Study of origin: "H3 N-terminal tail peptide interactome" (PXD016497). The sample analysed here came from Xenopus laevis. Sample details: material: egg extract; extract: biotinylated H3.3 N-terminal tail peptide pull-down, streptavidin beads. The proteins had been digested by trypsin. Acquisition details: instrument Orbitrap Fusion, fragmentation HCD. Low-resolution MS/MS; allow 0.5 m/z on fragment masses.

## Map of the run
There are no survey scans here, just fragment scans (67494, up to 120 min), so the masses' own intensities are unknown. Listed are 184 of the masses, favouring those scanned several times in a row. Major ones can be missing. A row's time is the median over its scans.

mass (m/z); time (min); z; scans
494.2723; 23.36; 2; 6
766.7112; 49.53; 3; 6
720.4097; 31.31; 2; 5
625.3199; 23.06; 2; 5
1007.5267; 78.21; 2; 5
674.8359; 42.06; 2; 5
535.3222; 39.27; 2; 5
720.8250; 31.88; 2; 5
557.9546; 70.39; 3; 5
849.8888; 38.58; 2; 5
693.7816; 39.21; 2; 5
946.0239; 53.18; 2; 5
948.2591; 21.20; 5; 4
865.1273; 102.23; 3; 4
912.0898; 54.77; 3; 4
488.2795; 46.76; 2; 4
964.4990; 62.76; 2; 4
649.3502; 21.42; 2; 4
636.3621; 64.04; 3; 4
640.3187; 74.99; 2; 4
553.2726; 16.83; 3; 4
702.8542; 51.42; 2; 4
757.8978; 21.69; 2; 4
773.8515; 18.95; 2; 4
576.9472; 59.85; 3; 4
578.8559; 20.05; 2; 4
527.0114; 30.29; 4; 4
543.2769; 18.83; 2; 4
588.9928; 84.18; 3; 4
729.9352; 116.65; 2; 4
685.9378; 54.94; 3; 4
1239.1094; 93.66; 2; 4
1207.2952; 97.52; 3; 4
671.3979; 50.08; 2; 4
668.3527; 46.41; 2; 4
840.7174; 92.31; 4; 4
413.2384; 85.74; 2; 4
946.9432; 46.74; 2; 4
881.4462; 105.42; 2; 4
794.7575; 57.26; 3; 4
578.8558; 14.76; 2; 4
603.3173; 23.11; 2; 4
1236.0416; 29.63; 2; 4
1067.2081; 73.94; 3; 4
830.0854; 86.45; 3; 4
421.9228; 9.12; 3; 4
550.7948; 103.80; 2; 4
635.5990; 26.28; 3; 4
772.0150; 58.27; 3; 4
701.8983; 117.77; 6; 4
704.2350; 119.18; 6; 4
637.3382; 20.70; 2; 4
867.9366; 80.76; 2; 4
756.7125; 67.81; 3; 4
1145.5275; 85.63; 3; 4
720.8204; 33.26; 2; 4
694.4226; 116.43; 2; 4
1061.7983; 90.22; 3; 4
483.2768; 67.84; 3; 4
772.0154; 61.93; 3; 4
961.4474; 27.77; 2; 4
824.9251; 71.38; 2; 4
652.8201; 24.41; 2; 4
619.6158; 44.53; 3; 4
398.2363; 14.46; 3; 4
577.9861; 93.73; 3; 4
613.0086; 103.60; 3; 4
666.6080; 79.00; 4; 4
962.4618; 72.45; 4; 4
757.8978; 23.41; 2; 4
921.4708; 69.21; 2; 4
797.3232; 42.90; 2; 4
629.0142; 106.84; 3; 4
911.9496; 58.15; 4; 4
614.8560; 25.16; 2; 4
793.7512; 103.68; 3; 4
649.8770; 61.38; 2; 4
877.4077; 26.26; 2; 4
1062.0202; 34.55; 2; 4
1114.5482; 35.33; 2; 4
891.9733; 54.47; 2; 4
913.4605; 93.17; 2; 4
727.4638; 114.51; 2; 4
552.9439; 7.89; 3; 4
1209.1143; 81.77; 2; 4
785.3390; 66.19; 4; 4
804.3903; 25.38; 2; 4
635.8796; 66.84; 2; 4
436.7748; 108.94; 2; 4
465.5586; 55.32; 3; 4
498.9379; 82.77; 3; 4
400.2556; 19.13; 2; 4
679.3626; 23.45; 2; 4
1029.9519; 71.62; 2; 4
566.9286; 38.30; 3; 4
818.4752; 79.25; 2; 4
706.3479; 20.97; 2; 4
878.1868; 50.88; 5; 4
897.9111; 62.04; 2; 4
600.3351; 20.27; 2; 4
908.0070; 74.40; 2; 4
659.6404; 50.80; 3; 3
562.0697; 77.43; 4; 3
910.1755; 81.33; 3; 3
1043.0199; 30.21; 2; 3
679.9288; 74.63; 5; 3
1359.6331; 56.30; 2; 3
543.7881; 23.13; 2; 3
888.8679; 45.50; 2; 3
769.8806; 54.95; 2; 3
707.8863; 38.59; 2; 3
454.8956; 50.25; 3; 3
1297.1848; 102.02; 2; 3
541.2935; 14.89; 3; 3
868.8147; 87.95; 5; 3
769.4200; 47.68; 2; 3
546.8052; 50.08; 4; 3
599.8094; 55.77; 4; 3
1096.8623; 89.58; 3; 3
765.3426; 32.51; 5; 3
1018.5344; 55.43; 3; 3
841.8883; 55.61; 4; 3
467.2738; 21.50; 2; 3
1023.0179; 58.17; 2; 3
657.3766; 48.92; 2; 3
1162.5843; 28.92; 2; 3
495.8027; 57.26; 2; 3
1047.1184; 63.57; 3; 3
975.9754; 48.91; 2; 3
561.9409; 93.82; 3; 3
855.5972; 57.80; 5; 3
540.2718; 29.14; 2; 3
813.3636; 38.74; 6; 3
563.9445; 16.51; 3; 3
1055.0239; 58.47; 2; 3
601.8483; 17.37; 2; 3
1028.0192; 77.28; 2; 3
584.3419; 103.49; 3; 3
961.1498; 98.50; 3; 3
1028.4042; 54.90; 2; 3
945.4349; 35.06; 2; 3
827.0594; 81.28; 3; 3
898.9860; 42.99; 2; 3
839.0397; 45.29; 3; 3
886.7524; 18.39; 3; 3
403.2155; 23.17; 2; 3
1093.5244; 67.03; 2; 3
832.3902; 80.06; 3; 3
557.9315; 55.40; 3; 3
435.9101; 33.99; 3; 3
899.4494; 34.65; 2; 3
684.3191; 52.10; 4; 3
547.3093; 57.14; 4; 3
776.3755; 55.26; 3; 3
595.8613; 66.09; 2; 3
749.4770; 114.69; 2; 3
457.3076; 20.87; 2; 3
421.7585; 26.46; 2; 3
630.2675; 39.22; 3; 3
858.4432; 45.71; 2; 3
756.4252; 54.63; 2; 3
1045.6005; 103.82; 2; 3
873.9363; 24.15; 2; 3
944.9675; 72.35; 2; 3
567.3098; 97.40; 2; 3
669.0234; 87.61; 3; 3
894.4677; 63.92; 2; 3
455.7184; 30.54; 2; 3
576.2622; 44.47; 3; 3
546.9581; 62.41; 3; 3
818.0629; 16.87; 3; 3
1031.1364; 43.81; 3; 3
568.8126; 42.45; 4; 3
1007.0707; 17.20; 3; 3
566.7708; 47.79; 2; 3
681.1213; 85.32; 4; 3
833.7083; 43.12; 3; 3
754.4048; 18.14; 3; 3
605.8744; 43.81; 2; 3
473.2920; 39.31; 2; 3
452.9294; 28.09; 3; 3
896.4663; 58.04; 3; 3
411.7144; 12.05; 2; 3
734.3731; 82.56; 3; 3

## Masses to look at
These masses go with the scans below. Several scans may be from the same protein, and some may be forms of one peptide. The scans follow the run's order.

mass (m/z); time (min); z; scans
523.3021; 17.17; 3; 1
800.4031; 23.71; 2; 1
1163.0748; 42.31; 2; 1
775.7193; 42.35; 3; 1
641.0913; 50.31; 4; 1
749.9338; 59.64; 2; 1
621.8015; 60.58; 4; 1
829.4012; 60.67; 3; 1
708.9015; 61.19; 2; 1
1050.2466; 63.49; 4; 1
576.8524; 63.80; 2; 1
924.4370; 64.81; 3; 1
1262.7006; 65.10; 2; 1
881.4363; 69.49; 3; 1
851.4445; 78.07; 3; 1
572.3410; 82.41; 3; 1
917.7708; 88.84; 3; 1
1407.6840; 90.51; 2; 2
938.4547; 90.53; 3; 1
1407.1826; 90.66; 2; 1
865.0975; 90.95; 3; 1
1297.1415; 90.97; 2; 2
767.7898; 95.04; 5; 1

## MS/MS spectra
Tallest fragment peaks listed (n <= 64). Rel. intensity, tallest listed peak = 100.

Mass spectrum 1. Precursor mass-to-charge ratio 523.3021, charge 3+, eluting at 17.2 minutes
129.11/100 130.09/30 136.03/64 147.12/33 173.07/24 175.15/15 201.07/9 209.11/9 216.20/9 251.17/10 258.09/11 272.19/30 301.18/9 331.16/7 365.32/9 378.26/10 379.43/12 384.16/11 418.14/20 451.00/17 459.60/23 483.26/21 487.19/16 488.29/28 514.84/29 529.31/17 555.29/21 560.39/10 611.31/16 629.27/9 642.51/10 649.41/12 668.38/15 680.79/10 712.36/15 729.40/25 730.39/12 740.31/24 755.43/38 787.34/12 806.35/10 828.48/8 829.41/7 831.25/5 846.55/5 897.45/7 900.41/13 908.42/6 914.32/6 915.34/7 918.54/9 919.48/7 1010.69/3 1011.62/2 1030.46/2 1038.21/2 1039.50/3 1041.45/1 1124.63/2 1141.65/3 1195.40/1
Sequence: RNLVQEVSLKEPR
Confidence: almost certain, 99%
Peak assignments: a1 (129.11) | b2++ (136.03) | y1 (175.15) | y3++ (201.07) | y2 (272.19) | y6++ (365.32) | b3 (384.16) | b4 (483.26) | y4 (529.31) | b5 (611.31) | y5 (642.51) | y6-NH3 or a6 (712.36) | y6 (729.40) | y6 M+1 (730.39) | b6 (740.31) | y7 (828.48) | b8-H2O (908.42) | b9 (1039.50)

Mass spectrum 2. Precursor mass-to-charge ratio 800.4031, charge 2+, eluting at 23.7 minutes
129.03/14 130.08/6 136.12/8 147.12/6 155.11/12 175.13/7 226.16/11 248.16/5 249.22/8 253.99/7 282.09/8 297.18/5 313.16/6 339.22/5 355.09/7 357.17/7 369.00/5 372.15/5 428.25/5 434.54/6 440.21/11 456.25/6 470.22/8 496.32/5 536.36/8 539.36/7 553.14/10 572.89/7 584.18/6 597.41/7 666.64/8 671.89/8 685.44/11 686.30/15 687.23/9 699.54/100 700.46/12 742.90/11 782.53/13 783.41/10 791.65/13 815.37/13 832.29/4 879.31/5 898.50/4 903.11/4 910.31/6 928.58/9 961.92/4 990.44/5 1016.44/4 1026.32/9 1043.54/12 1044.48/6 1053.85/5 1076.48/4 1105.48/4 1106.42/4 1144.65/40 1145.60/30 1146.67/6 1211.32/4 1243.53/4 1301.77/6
Sequence: DSPGVTDLEASRPQK
Confidence: almost certain, 99%
Peak assignments: y1-H2O (129.03) | y1 (147.12) | a2 (175.13) | b3-H2O (282.09) | b4-H2O (339.22) | y3-NH3 (355.09) | b4 (357.17) | y3 (372.15) | a5 (428.25) | b5 (456.25) | b6-H2O (539.36) | y10++ (572.89) | y5-H2O (597.41) | y6 (686.30) | y13++ (699.54) | y14++ (742.90) | precursor-H2O++ (791.65) | y7 (815.37) | y8 (928.58) | y9 (1043.54) | y10 (1144.65) | y10 M+1 (1145.60) | y11 (1243.53)

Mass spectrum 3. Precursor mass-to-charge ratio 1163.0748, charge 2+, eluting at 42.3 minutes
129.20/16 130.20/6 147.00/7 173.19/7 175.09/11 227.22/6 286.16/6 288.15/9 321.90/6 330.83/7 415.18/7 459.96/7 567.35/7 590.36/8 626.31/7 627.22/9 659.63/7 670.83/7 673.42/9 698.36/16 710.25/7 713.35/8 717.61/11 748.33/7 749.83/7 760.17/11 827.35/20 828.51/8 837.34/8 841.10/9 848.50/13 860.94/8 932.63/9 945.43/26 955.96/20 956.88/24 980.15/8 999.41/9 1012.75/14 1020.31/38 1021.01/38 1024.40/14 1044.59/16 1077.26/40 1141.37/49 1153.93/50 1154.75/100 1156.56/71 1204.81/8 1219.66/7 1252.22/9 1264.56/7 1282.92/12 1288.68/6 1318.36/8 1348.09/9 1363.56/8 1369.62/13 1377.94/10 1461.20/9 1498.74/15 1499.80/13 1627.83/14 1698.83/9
Sequence: TLAEINANRADAEEEAANRIPG
Confidence: almost certain, 99%
Peak assignments: y2 (173.19) | b4 (415.18) | y6 (627.22) | y7 (698.36) | b7 (713.35) | y8 or b8 (827.35) | y18++ (955.96) | y19++ or b19++ (1020.31) | b20++ (1077.26) | precursor-H2O++ (1153.93) | y11 (1156.56) | b13 (1369.62) | y14 or b14 (1498.74) | b15 (1627.83) | b16 (1698.83)

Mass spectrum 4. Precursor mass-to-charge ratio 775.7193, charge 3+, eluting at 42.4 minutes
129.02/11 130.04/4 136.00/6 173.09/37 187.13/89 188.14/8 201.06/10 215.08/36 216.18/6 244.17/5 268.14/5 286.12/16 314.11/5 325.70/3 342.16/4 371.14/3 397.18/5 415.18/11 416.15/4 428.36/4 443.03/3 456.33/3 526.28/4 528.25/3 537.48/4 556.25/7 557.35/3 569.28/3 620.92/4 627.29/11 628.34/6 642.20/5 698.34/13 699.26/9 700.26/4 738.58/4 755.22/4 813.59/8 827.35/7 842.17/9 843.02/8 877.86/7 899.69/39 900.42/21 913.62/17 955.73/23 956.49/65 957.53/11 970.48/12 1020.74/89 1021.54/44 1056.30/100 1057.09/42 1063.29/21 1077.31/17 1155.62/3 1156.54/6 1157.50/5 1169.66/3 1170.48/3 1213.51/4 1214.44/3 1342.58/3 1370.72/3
Same neutral mass as scan 3, at another charge and at about the same time. The peaks in common include scan 3's b4, b20++, y2, y6, y7, y11 and y18++.
Sequence: TLAEINANRADAEEEAANRIPG
Confidence: almost certain, 99%
Peak assignments: y2 (173.09) | a2 (187.13) | b2 (215.08) | y3 or b3 (286.12) | y6++ (314.11) | b4-H2O (397.18) | b4 (415.18) | b4 M+1 (416.15) | b5 (528.25) | y5 (556.25) | y5 M+1 (557.35) | b12++ (620.92) | y6 (627.29) | y6 M+1 (628.34) | b6 (642.20) | y7 (698.34) | y16++ (842.17) | y17++ (899.69) | y18++ (955.73) | y9 (956.49) | y9 M+1 (957.53) | y19++ or b19++ (1020.74) | y20++ (1056.30) | b20++ (1077.31) | y11 (1156.54) | y11 M+1 (1157.50) | b11 (1169.66) | y13 (1342.58)

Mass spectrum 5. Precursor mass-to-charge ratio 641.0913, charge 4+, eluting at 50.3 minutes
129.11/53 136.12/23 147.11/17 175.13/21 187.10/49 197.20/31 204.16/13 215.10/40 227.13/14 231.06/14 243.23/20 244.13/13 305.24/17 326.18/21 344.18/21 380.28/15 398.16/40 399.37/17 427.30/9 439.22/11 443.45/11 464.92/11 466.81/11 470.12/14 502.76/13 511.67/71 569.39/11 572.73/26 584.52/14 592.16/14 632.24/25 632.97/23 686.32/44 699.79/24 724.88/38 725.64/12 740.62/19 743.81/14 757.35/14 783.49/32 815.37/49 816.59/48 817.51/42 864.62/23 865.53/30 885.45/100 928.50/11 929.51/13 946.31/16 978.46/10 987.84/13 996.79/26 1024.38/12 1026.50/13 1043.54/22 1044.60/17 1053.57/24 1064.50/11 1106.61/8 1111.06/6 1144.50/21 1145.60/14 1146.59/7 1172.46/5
Compared with scan 2, the neutral mass is about 961.54 Da heavier. Shared peaks include scan 2's y1, y6, y7, y8, y9, y10, y10++ and y13++.
Sequence: LTELLTYKDSPGVTDLEASRPQK
Confidence: almost certain, 99%
Peak assignments: y1-H2O (129.11) | imm(Y) (136.12) | y1 (147.11) | a2 (187.10) | b2 (215.10) | b3-H2O (326.18) | b3 (344.18) | b4-H2O (439.22) | y8++ (464.92) | y13+++ (466.81) | y10++ (572.73) | y6 (686.32) | y13++ (699.79) | y7 (815.37) | y16++ (864.62) | y8 (928.50) | b17-H2O++ (929.51) | y18++ (996.79) | y9-NH3 (1026.50) | y9 (1043.54) | y9 M+1 (1044.60) | y10 (1144.50) | y10 M+1 (1145.60)

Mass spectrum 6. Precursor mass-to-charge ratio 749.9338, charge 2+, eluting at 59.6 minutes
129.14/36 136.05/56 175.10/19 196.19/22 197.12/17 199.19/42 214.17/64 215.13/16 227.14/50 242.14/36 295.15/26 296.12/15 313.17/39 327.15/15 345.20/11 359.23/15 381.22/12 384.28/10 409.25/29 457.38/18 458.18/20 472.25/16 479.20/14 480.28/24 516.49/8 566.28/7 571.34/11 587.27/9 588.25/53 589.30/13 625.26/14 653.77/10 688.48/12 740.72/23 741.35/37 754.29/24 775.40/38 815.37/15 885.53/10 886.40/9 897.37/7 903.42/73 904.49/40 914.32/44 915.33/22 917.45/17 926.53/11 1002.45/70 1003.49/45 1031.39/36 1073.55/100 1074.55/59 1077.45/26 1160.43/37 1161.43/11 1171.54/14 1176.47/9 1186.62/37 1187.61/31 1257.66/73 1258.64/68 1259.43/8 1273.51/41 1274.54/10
Sequence: QIALAVQSTELAVR
Confidence: almost certain, 99%
Peak assignments: y1 (175.10) | a2 (214.17) | b2 (242.14) | b3-H2O (295.15) | b3 (313.17) | y3-H2O (327.15) | y3 (345.20) | b4-NH3 (409.25) | y4 (458.18) | b5-H2O (479.20) | b5-NH3 (480.28) | y5 (587.27) | y6 (688.48) | precursor-H2O++ (741.35) | y7 (775.40) | y8-H2O (885.53) | y8 (903.42) | y8 M+1 (904.49) | y9 (1002.45) | y9 M+1 (1003.49) | y10 (1073.55) | y10 M+1 (1074.55) | y11 (1186.62) | y11 M+1 (1187.61) | y12 (1257.66) | y12 M+1 (1258.64)

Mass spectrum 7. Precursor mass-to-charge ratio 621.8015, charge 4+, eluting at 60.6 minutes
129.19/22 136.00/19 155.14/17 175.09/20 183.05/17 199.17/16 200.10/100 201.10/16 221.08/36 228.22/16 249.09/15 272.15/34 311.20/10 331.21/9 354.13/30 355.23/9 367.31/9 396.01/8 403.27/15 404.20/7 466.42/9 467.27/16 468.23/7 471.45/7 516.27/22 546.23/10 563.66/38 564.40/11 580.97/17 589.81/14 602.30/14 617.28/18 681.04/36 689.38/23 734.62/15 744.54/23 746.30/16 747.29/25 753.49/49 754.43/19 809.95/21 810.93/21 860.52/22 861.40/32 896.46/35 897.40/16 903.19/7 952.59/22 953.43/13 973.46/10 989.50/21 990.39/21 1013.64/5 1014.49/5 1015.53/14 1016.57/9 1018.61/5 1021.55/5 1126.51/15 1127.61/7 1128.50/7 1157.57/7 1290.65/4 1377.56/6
Sequence: NITDHLATLESYHQDETLMPR
Confidence: almost certain, 99%
Peak assignments: imm(Y) (136.00) | y1 (175.09) | a2 (200.10) | b2 (228.22) | y2 (272.15) | b3-H2O (311.20) | y3 (403.27) | y4 (516.27) | b10-NH3++ or b10-H2O++ (546.23) | y9++ (563.66) | y5 (617.28) | y17+++ (681.04) | y12-H2O++ (744.54) | y6 (746.30) | y12++ (753.49) | y13++ (809.95) | y14++ (860.52) | y7 (861.40) | y16++ (952.59) | y8 (989.50) | y9 (1126.51) | y9 M+1 (1127.61)

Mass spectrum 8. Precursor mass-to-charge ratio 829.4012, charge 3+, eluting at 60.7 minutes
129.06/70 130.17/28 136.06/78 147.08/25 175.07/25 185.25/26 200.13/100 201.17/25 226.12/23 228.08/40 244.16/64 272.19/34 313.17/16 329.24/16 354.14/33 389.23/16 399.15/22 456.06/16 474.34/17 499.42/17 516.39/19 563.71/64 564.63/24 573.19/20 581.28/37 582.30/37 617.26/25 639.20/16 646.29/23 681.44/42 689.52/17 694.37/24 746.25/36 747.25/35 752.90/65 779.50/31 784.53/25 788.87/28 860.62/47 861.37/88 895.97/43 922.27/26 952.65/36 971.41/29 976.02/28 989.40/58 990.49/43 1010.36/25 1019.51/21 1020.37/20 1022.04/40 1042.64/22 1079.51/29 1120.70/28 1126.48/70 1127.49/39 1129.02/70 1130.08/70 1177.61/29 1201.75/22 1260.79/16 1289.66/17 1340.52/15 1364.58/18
Sequence: NITDHLATLESYHQDETLMPR with an M+2 precursor
Confidence: almost certain, 99%
Peak assignments: imm(Y) (136.06) | y1 (175.07) | a2 (200.13) | b2 (228.08) | y2 (272.19) | b3 (329.24) | y4 (516.39) | y9++ (563.71) | b5 (581.28) | y5 (617.26) | b6 (694.37) | y6 (746.25) | y14++ (860.62) | y7 (861.37) | y15++ (895.97) | y16++ (952.65) | y8-H2O (971.41) | b17-H2O++ (976.02) | y8 (989.40) | y8 M+1 (990.49) | y9 (1126.48) | y9 M+1 (1127.49) | y19++ (1129.02) | y10 (1289.66)

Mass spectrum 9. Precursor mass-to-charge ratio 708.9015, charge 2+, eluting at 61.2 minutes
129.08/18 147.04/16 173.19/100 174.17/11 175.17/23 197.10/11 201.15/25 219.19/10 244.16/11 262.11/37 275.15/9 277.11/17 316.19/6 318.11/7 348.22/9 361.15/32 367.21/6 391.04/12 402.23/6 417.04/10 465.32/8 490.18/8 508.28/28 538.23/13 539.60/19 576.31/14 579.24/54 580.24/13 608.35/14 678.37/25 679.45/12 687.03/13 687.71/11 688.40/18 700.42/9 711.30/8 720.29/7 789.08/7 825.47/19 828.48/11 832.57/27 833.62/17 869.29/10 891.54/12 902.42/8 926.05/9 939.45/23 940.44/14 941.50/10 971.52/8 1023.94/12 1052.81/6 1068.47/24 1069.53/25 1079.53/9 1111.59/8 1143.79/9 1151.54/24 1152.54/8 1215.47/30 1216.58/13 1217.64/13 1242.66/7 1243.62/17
Sequence: no peptide assigned

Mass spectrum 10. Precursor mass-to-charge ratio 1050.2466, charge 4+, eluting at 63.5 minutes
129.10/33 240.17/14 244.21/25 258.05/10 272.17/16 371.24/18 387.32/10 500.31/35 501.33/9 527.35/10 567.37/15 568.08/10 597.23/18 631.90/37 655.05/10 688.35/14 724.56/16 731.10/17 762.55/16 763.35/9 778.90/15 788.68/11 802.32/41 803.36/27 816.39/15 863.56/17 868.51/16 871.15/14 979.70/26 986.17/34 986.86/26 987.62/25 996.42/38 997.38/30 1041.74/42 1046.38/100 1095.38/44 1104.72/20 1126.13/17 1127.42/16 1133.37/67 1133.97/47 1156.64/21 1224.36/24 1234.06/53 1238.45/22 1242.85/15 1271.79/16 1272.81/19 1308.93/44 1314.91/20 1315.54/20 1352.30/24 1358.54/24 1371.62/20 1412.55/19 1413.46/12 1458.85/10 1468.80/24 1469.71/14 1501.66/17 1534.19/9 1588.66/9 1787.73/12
Sequence: KEENTEAPPHELTEEEKQQILHSEEFVSFFDHSTR
Confidence: almost certain, 99%
Peak assignments: b2-H2O (240.17) | b2 (258.05) | b3 (387.32) | y4 (500.31) | b10++ (567.37) | y5-H2O (597.23) | b11++ (631.90) | b12++ (688.35) | b6 (731.10) | y6 (762.55) | b7 (802.32) | y24+++ (979.70) | b25+++ (986.17) | y8 or b9 (996.42) | y9 (1095.38) | b10 (1133.37) | y29+++ (1156.64) | b31+++ (1234.06) | b12-NH3 (1358.54) | y11 (1371.62) | y23++ (1412.55) | y24++ (1468.80) | b14-NH3 (1588.66)

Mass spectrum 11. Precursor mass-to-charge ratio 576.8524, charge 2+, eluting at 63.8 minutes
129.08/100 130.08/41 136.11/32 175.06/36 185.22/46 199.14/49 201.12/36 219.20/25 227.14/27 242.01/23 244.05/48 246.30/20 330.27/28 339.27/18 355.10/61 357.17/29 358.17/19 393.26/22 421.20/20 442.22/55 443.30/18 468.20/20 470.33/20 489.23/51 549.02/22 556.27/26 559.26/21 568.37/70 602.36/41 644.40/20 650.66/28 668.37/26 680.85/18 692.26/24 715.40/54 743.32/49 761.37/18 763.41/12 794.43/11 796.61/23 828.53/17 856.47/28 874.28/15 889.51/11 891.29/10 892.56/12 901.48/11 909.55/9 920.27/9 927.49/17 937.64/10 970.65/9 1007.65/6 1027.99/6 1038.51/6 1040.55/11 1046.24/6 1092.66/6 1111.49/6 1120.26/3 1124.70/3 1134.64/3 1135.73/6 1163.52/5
Sequence: QDLQILPVVK
Confidence: more likely than not, 80%
Peak assignments: y1-H2O (129.08) | b2-NH3 (227.14) | b2 (244.05) | b3-H2O (339.27) | b3 (357.17) | y4 (442.22) | y4 M+1 (443.30) | b4-NH3 (468.20) | y6 (668.37) | y7 (796.61) | b8-H2O (889.51) | y8-NH3 (892.56) | y8 (909.55) | y9-NH3 (1007.65)

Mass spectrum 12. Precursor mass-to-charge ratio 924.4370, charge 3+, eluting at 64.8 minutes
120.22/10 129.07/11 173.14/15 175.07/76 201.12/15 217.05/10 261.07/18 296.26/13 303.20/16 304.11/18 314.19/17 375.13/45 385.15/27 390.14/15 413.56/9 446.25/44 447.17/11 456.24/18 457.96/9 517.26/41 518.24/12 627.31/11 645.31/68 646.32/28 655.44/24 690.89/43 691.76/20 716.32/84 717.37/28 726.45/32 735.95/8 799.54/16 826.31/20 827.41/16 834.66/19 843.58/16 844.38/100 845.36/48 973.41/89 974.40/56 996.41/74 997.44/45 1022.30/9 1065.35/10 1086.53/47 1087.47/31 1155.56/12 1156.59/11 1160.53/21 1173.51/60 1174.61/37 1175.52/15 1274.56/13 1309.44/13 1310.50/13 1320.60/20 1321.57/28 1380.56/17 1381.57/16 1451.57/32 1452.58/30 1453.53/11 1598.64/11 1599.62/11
Sequence: MEEIGEHVAPSEAAFSLEQAQAAAER
Confidence: almost certain, 99%
Peak assignments: y1 (175.07) | b2 (261.07) | y2 (304.11) | y3 (375.13) | b3 (390.14) | b7++ (413.56) | y4 (446.25) | y4 M+1 (447.17) | y5 (517.26) | y5 M+1 (518.24) | y6-H2O (627.31) | y6 (645.31) | y6 M+1 (646.32) | b12++ (655.44) | b13++ (690.89) | y7 (716.32) | y7 M+1 (717.37) | b14++ (726.45) | b7 (826.31) | b16++ (843.58) | y8 (844.38) | y8 M+1 (845.36) | y9 (973.41) | y9 M+1 (974.40) | b9 (996.41) | b9 M+1 (997.44) | y10 (1086.53) | y10 M+1 (1087.47) | y11-H2O (1155.56) | y11 (1173.51) | y11 M+1 (1174.61) | b12 (1309.44) | b12 M+1 (1310.50) | y12 (1320.60) | b13 (1380.56) | b13 M+1 (1381.57) | b14 (1451.57) | b14 M+1 (1452.58) | b15 (1598.64) | b15 M+1 (1599.62)

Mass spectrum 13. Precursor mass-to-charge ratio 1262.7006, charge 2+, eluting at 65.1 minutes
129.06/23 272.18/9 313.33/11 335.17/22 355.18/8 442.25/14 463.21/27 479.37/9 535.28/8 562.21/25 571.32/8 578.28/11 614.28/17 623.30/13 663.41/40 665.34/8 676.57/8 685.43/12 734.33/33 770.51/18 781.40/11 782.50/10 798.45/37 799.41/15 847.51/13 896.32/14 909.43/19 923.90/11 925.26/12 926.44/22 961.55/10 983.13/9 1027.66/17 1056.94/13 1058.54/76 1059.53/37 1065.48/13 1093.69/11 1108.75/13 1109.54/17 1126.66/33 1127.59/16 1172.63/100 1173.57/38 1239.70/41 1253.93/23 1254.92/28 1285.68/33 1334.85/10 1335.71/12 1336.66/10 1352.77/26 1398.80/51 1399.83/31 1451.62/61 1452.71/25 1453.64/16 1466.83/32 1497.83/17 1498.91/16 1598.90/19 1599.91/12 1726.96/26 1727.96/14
Sequence: ALKEENIQTVLINPNIATVQTSK
Confidence: almost certain, 99%
Peak assignments: y1-H2O (129.06) | b3 (313.33) | y3 (335.17) | b4 (442.25) | y4 (463.21) | y5 (562.21) | b5 (571.32) | y6 (663.41) | b6 (685.43) | y7 (734.33) | a7 (770.51) | b7-NH3 (781.40) | b7 (798.45) | b7 M+1 (799.41) | y8 (847.51) | b8-NH3 (909.43) | b8 (926.44) | y9 (961.55) | b9 (1027.66) | y10 (1058.54) | y10 M+1 (1059.53) | b10-NH3 (1109.54) | b10 (1126.66) | b10 M+1 (1127.59) | y11 (1172.63) | y11 M+1 (1173.57) | b11 (1239.70) | precursor-H2O++ (1253.93) | y12 (1285.68) | b12-H2O (1334.85) | b12-NH3 (1335.71) | b12-NH3 M+1 (1336.66) | b12 (1352.77) | y13 (1398.80) | y13 M+1 (1399.83) | b13 (1466.83) | y14 (1497.83) | y14 M+1 (1498.91) | y15 (1598.90) | y15 M+1 (1599.91) | y16 (1726.96) | y16 M+1 (1727.96)

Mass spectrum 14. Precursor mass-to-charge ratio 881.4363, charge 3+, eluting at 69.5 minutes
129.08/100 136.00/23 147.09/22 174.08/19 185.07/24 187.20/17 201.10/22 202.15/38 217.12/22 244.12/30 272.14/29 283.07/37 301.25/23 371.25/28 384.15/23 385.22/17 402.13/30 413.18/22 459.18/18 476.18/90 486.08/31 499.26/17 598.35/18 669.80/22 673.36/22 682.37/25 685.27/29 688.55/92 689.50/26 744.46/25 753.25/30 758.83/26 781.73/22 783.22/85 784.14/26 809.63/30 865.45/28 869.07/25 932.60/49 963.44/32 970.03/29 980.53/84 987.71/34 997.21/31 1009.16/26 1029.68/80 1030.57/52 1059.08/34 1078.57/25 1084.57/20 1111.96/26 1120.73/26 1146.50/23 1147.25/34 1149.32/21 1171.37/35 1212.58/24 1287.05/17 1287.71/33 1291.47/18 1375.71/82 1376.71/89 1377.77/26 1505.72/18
Sequence: NSVTNSTTANFEPSLDYCVVKVPR with an M+1 precursor
Confidence: highly likely, 85%
Peak assignments: imm(Y) (136.00) | a2 (174.08) | b2-NH3 (185.07) | b2 (202.15) | y2 (272.14) | b3-H2O (283.07) | b3 (301.25) | y3 (371.25) | b4-H2O (384.15) | b4 (402.13) | y4 (499.26) | y5 (598.35) | b13-H2O++ (673.36) | b13++ (682.37) | y12++ (688.55) | y13++ (753.25) | y8 (963.44) | y9 (1078.57) | y20++ (1120.73) | y21++ (1171.37) | y12 (1375.71)

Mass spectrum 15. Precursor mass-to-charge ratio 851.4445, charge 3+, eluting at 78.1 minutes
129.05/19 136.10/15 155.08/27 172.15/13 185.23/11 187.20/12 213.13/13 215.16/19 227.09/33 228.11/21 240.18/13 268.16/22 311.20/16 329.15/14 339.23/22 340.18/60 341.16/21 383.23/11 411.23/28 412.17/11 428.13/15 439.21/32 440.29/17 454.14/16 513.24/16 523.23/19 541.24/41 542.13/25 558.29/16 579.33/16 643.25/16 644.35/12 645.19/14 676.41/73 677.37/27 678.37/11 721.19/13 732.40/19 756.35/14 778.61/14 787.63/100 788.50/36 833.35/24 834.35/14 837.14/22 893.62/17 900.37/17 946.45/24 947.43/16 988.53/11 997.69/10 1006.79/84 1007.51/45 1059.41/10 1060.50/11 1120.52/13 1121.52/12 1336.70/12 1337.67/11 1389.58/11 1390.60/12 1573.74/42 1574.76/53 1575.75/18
Sequence: ASDPGLPELVPIQDGYSHPPPIPR
Confidence: highly likely, 90%
Peak assignments: imm(Y) (136.10) | b5 (428.13) | a6 (513.24) | b6-H2O (523.23) | b6 (541.24) | y5 (579.33) | y6 (676.41) | y6 M+1 (677.37) | y14-H2O++ (778.61) | y14++ (787.63) | y15++ (837.14) | y16++ (893.62) | y8 (900.37) | y18-H2O++ (997.69) | y18++ (1006.79) | y10 (1120.52) | y14 (1573.74)

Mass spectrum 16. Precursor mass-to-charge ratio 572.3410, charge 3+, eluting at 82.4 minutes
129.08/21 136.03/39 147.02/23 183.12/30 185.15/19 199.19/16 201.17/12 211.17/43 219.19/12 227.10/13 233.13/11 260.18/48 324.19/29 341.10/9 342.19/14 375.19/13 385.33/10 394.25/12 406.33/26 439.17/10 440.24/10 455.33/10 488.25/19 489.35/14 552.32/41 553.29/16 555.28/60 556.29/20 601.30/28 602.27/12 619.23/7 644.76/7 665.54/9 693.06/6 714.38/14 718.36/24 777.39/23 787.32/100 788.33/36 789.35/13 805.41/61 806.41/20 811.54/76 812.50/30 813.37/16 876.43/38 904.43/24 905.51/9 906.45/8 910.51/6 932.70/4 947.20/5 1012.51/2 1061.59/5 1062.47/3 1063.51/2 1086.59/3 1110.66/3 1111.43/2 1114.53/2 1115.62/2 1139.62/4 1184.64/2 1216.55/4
Sequence: RLAVDYSVPLIIDIK
Confidence: almost certain, 99%
Peak assignments: a1 or y1-H2O (129.08) | imm(Y) (136.03) | y1 (147.02) | y2 (260.18) | b3-NH3 (324.19) | b3 (341.10) | y3 (375.19) | b7-H2O++ (394.25) | y7++ (406.33) | y4 (488.25) | b5 (555.28) | b5 M+1 (556.29) | y5 (601.30) | y5 M+1 (602.27) | y6 (714.38) | b6 (718.36) | b7-H2O (787.32) | b7-H2O M+1 (788.33) | b7 (805.41) | b7 M+1 (806.41) | y7 (811.54) | y7 M+1 (812.50) | b8 (904.43) | b8 M+1 (905.51) | y8 (910.51) | a10 (1086.59) | b10 (1114.53)

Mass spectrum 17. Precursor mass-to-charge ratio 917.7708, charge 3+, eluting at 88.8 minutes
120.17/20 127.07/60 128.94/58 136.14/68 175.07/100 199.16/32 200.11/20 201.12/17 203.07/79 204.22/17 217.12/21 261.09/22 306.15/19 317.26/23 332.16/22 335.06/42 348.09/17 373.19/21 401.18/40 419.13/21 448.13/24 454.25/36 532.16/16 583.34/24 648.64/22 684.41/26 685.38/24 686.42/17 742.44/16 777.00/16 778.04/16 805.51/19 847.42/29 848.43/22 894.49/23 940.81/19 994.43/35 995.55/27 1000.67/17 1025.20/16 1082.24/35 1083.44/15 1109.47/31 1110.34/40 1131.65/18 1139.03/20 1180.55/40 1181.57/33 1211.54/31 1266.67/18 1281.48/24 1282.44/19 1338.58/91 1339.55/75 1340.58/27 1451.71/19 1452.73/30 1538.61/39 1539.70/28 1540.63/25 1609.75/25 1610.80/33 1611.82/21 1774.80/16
Sequence: AMESLGYNLYASLGTADFYTEHGIK
Confidence: almost certain, 99%
Peak assignments: imm(F) (120.17) | imm(Y) (136.14) | a2 (175.07) | b2 (203.07) | y3 (317.26) | b3 (332.16) | b4-H2O (401.18) | b4 (419.13) | y4 (454.25) | b5 (532.16) | y5 (583.34) | y6 (684.41) | y15++ (805.51) | y7 (847.42) | y8 (994.43) | y8 M+1 (995.55) | y18++ (1000.67) | y19++ (1082.24) | y9 (1109.47) | y20++ (1110.34) | y10 (1180.55) | y10 M+1 (1181.57) | y11 (1281.48) | y11 M+1 (1282.44) | y12 (1338.58) | y12 M+1 (1339.55) | y13 (1451.71) | b14-H2O (1452.73) | y14 (1538.61) | y14 M+1 (1539.70) | y15 (1609.75)

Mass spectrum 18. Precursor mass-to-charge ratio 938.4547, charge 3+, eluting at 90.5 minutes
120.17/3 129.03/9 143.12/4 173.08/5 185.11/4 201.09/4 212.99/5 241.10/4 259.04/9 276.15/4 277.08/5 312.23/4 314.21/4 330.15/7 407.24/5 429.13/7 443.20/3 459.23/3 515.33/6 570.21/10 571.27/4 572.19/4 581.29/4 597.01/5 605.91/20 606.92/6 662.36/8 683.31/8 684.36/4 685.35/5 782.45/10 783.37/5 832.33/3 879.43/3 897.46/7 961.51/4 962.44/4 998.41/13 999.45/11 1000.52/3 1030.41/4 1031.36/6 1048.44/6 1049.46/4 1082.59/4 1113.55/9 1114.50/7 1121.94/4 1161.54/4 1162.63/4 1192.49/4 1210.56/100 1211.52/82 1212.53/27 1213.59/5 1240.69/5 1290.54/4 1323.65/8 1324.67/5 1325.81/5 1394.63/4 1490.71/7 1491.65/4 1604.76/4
Sequence: GIKQEEFESIEEALPDTDVLYMTR
Confidence: almost certain, 99%
Peak assignments: imm(F) (120.17) | a2 (143.12) | y2-NH3 (259.04) | y2 (276.15) | y3 (407.24) | y4 (570.21) | y4 M+1 (571.27) | b10++ (581.29) | y10++ (605.91) | y11++ (662.36) | y5 (683.31) | y5 M+1 (684.36) | b6 (685.35) | y6 (782.45) | y6 M+1 (783.37) | b7 (832.33) | y7-H2O (879.43) | y7 (897.46) | b8 (961.51) | y8 (998.41) | b9-H2O (1030.41) | b9-NH3 (1031.36) | b9 (1048.44) | b9 M+1 (1049.46) | y9 (1113.55) | y9 M+1 (1114.50) | b10 (1161.54) | b10 M+1 (1162.63) | y10-H2O (1192.49) | y10 (1210.56) | y10 M+1 (1211.52) | b11 (1290.54) | y11 (1323.65) | y11 M+1 (1324.67) | y12 (1394.63) | b13 (1490.71) | b13 M+1 (1491.65)

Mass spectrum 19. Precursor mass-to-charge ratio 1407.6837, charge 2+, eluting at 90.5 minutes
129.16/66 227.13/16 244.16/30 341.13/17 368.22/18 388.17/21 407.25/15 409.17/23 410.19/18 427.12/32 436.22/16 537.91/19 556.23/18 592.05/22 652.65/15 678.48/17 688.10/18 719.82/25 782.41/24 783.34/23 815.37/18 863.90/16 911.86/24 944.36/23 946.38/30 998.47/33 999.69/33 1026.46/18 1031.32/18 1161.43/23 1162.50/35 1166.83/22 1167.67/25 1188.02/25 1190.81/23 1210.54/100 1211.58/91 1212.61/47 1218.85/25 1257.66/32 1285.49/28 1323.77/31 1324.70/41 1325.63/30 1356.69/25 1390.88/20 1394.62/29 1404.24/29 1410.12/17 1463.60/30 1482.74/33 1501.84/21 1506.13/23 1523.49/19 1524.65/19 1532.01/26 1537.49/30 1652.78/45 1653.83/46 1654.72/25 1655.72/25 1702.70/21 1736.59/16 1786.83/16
Sequence: GIKQEEFESIEEALPDTDVLYMTR with an M+1 precursor
Confidence: highly likely, 90%
Peak assignments: y3 (407.25) | b4-H2O (409.17) | b4 (427.12) | b5 (556.23) | y6 (782.41) | b7-NH3 (815.37) | b8-NH3 (944.36) | y8 (998.47) | b9-NH3 (1031.32) | b10 (1161.43) | y10 (1210.54) | y10 M+1 (1211.58) | y11 (1323.77) | y12 (1394.62) | y14 (1652.78) | y14 M+1 (1653.83)

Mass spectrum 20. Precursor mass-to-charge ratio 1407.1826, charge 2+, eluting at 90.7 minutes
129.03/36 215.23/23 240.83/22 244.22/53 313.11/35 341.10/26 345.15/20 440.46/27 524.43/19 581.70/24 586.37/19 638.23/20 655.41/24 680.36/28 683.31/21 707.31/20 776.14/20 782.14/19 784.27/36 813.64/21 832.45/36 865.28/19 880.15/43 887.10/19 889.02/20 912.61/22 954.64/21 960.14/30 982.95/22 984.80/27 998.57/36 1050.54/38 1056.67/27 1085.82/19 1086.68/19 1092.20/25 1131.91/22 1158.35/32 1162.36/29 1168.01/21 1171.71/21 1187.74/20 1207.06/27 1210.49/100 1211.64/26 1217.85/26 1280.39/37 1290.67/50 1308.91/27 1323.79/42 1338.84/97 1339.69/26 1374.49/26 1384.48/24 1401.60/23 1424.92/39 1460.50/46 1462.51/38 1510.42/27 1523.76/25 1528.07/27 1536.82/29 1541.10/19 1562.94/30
Same neutral mass as scan 18, in a different charge state and at about the same time. The peaks in common include that scan's b7, b11, y5, y8, y10 and y11.
Sequence: GIKQEEFESIEEALPDTDVLYMTR
Confidence: highly likely, 90%
Peak assignments: y5 (683.31) | b7 (832.45) | y8 (998.57) | y10 (1210.49) | y10 M+1 (1211.64) | b11 (1290.67) | y11 (1323.79) | b12-H2O (1401.60) | y13 (1523.76)

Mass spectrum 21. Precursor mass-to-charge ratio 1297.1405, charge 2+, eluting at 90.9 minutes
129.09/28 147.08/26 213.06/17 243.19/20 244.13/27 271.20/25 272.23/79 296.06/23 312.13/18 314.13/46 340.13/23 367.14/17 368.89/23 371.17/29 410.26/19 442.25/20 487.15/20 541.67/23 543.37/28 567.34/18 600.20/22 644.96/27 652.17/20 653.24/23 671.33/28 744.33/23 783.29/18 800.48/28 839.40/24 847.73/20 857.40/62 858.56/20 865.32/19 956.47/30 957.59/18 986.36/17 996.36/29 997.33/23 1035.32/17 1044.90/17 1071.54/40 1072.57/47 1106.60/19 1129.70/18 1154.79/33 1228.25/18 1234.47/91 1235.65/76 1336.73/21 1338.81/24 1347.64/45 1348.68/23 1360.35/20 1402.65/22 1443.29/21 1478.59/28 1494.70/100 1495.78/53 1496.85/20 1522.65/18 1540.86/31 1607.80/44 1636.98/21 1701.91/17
Sequence: EIAVGNSEGEIFIYDVGEQTAVPR
Confidence: almost certain, 99%
Peak assignments: b2 (243.19) | y2 (272.23) | b3-H2O (296.06) | b3 (314.13) | y3 (371.17) | y4 (442.25) | y5 (543.37) | b6-NH3 (567.34) | b7-H2O (653.24) | b7 or y6 (671.33) | b8-NH3 (783.29) | y7 or b8 (800.48) | b9-H2O or y8-H2O (839.40) | y8 or b9 (857.40) | y9 (956.47) | y9 M+1 (957.59) | b10 (986.36) | y10 (1071.54) | y11 (1234.47) | y11 M+1 (1235.65) | y12 (1347.64) | y12 M+1 (1348.68) | y13 (1494.70) | y13 M+1 (1495.78) | b14 (1522.65) | y14 (1607.80)

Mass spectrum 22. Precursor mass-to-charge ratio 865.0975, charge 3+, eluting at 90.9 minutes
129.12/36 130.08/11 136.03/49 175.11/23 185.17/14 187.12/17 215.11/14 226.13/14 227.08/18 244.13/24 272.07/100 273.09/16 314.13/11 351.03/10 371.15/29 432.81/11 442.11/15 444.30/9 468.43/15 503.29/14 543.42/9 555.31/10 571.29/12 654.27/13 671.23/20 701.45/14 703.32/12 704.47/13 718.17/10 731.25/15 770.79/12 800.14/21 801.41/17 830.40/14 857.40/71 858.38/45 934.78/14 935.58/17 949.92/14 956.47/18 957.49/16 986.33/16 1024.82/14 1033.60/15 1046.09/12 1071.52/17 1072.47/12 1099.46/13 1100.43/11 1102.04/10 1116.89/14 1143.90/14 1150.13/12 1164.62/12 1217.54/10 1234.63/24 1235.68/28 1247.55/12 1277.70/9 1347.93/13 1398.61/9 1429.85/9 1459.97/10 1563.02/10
The same neutral mass as scan 21, in a different charge state and at about the same time. Shared peaks include scan 21's b10, y2, y3, y4, y5, y9, y10 and y11.
Sequence: EIAVGNSEGEIFIYDVGEQTAVPR
Confidence: almost certain, 99%
Peak assignments: imm(Y) (136.03) | y1 (175.11) | a2 (215.11) | y2 (272.07) | b3 (314.13) | y3 (371.15) | y4 (442.11) | y5 (543.42) | y6-NH3 or b7-NH3 (654.27) | y6 or b7 (671.23) | b8 or y7 (800.14) | y8 (857.40) | y8 M+1 (858.38) | y9 (956.47) | b10 (986.33) | y10 (1071.52) | y10 M+1 (1072.47) | b11 (1099.46) | b11 M+1 (1100.43) | y11-NH3 (1217.54) | y11 (1234.63)

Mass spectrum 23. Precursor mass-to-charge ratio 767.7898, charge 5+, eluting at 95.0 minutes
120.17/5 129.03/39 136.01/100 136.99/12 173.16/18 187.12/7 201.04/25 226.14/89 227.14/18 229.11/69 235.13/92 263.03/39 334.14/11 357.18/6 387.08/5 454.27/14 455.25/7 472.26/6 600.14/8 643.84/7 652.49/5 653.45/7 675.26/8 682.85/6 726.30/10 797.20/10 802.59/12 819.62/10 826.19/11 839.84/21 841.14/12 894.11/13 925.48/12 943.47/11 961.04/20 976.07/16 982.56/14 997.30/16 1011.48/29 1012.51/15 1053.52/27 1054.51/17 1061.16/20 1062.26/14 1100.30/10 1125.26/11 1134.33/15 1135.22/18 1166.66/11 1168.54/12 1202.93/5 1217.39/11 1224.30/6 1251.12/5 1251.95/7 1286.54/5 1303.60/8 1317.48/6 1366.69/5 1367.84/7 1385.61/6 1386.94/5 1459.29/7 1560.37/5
Sequence: VYAEADTQENADRLAHEVSLAVFHIAGGVGEEPKPL with an M+2 precursor
Confidence: highly likely, 85%
Peak assignments: imm(F) (120.17) | imm(Y) (136.01) | y2 (229.11) | a2 (235.13) | b2 (263.03) | b3 (334.14) | y3 (357.18) | y4 (454.27) | y13++ (652.49) | y9 (925.48) | y10 (982.56) | y11 (1053.52) | y11 M+1 (1054.51) | y12 (1166.66) | y13 (1303.60)

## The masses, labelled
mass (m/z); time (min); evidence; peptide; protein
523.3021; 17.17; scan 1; RNLVQEVSLKEPR; Multifunctional protein CAD (A0A974CX63)
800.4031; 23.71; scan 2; DSPGVTDLEASRPQK; Multifunctional protein CAD (A0A974CX63)
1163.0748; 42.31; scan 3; TLAEINANRADAEEEAANRIPG; dync1i2.L
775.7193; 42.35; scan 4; TLAEINANRADAEEEAANRIPG; dync1i2.L
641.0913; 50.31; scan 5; LTELLTYKDSPGVTDLEASRPQK; Multifunctional protein CAD (A0A974CX63)
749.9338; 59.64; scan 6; QIALAVQSTELAVR; Multifunctional protein CAD (A0A974CX63)
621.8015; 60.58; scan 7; NITDHLATLESYHQDETLMPR; Multifunctional protein CAD (A0A974CX63)
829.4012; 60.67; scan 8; NITDHLATLESYHQDETLMPR with an M+2 precursor; Multifunctional protein CAD (A0A974CX63)
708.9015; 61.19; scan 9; unassigned; -
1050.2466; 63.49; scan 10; KEENTEAPPHELTEEEKQQILHSEEFVSFFDHSTR; dync1i2.L
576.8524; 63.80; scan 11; QDLQILPVVK (uncertain); Multifunctional protein CAD (A0A974CX63), if the peptide is right
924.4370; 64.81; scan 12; MEEIGEHVAPSEAAFSLEQAQAAAER; Multifunctional protein CAD (A0A974CX63)
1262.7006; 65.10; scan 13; ALKEENIQTVLINPNIATVQTSK; Multifunctional protein CAD (A0A974CX63)
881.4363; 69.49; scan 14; NSVTNSTTANFEPSLDYCVVKVPR with an M+1 precursor; Multifunctional protein CAD (A0A974CX63)
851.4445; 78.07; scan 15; ASDPGLPELVPIQDGYSHPPPIPR; Multifunctional protein CAD (A0A974CX63)
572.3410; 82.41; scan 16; RLAVDYSVPLIIDIK; Multifunctional protein CAD (A0A974CX63)
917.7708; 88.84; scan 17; AMESLGYNLYASLGTADFYTEHGIK; Multifunctional protein CAD (A0A974CX63)
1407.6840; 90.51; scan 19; GIKQEEFESIEEALPDTDVLYMTR with an M+1 precursor; Multifunctional protein CAD (A0A974CX63)
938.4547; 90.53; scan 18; GIKQEEFESIEEALPDTDVLYMTR; Multifunctional protein CAD (A0A974CX63)
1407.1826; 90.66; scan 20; GIKQEEFESIEEALPDTDVLYMTR; Multifunctional protein CAD (A0A974CX63)
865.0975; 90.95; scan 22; EIAVGNSEGEIFIYDVGEQTAVPR; dync1i2.L
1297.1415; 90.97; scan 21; EIAVGNSEGEIFIYDVGEQTAVPR; dync1i2.L
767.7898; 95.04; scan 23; VYAEADTQENADRLAHEVSLAVFHIAGGVGEEPKPL with an M+2 precursor; pgm3.L

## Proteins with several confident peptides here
- Scans 1, 2, 5, 6, 7, 8, 12, 13, 14, 15, 16, 17, 18, 19 and 20: 12 peptides of Multifunctional protein CAD (XELAEV_18028448mg, A0A974CX63). These scans cover residues 159-171, 377-399, 426-448, 526-551, 724-747, 847-867, 882-895, 1341-1365, 1426-1440, 1881-1904 and 2130-2153 of its 2232 residues. Scan 11 may belong here too.
- Scans 3, 4, 10, 21 and 22: 3 peptides of Cytoplasmic dynein 1 intermediate chain 2 (dync1i2.L, A0A1L8EW87). These scans cover residues 214-248, 601-624 and 634-655 of its 655 residues.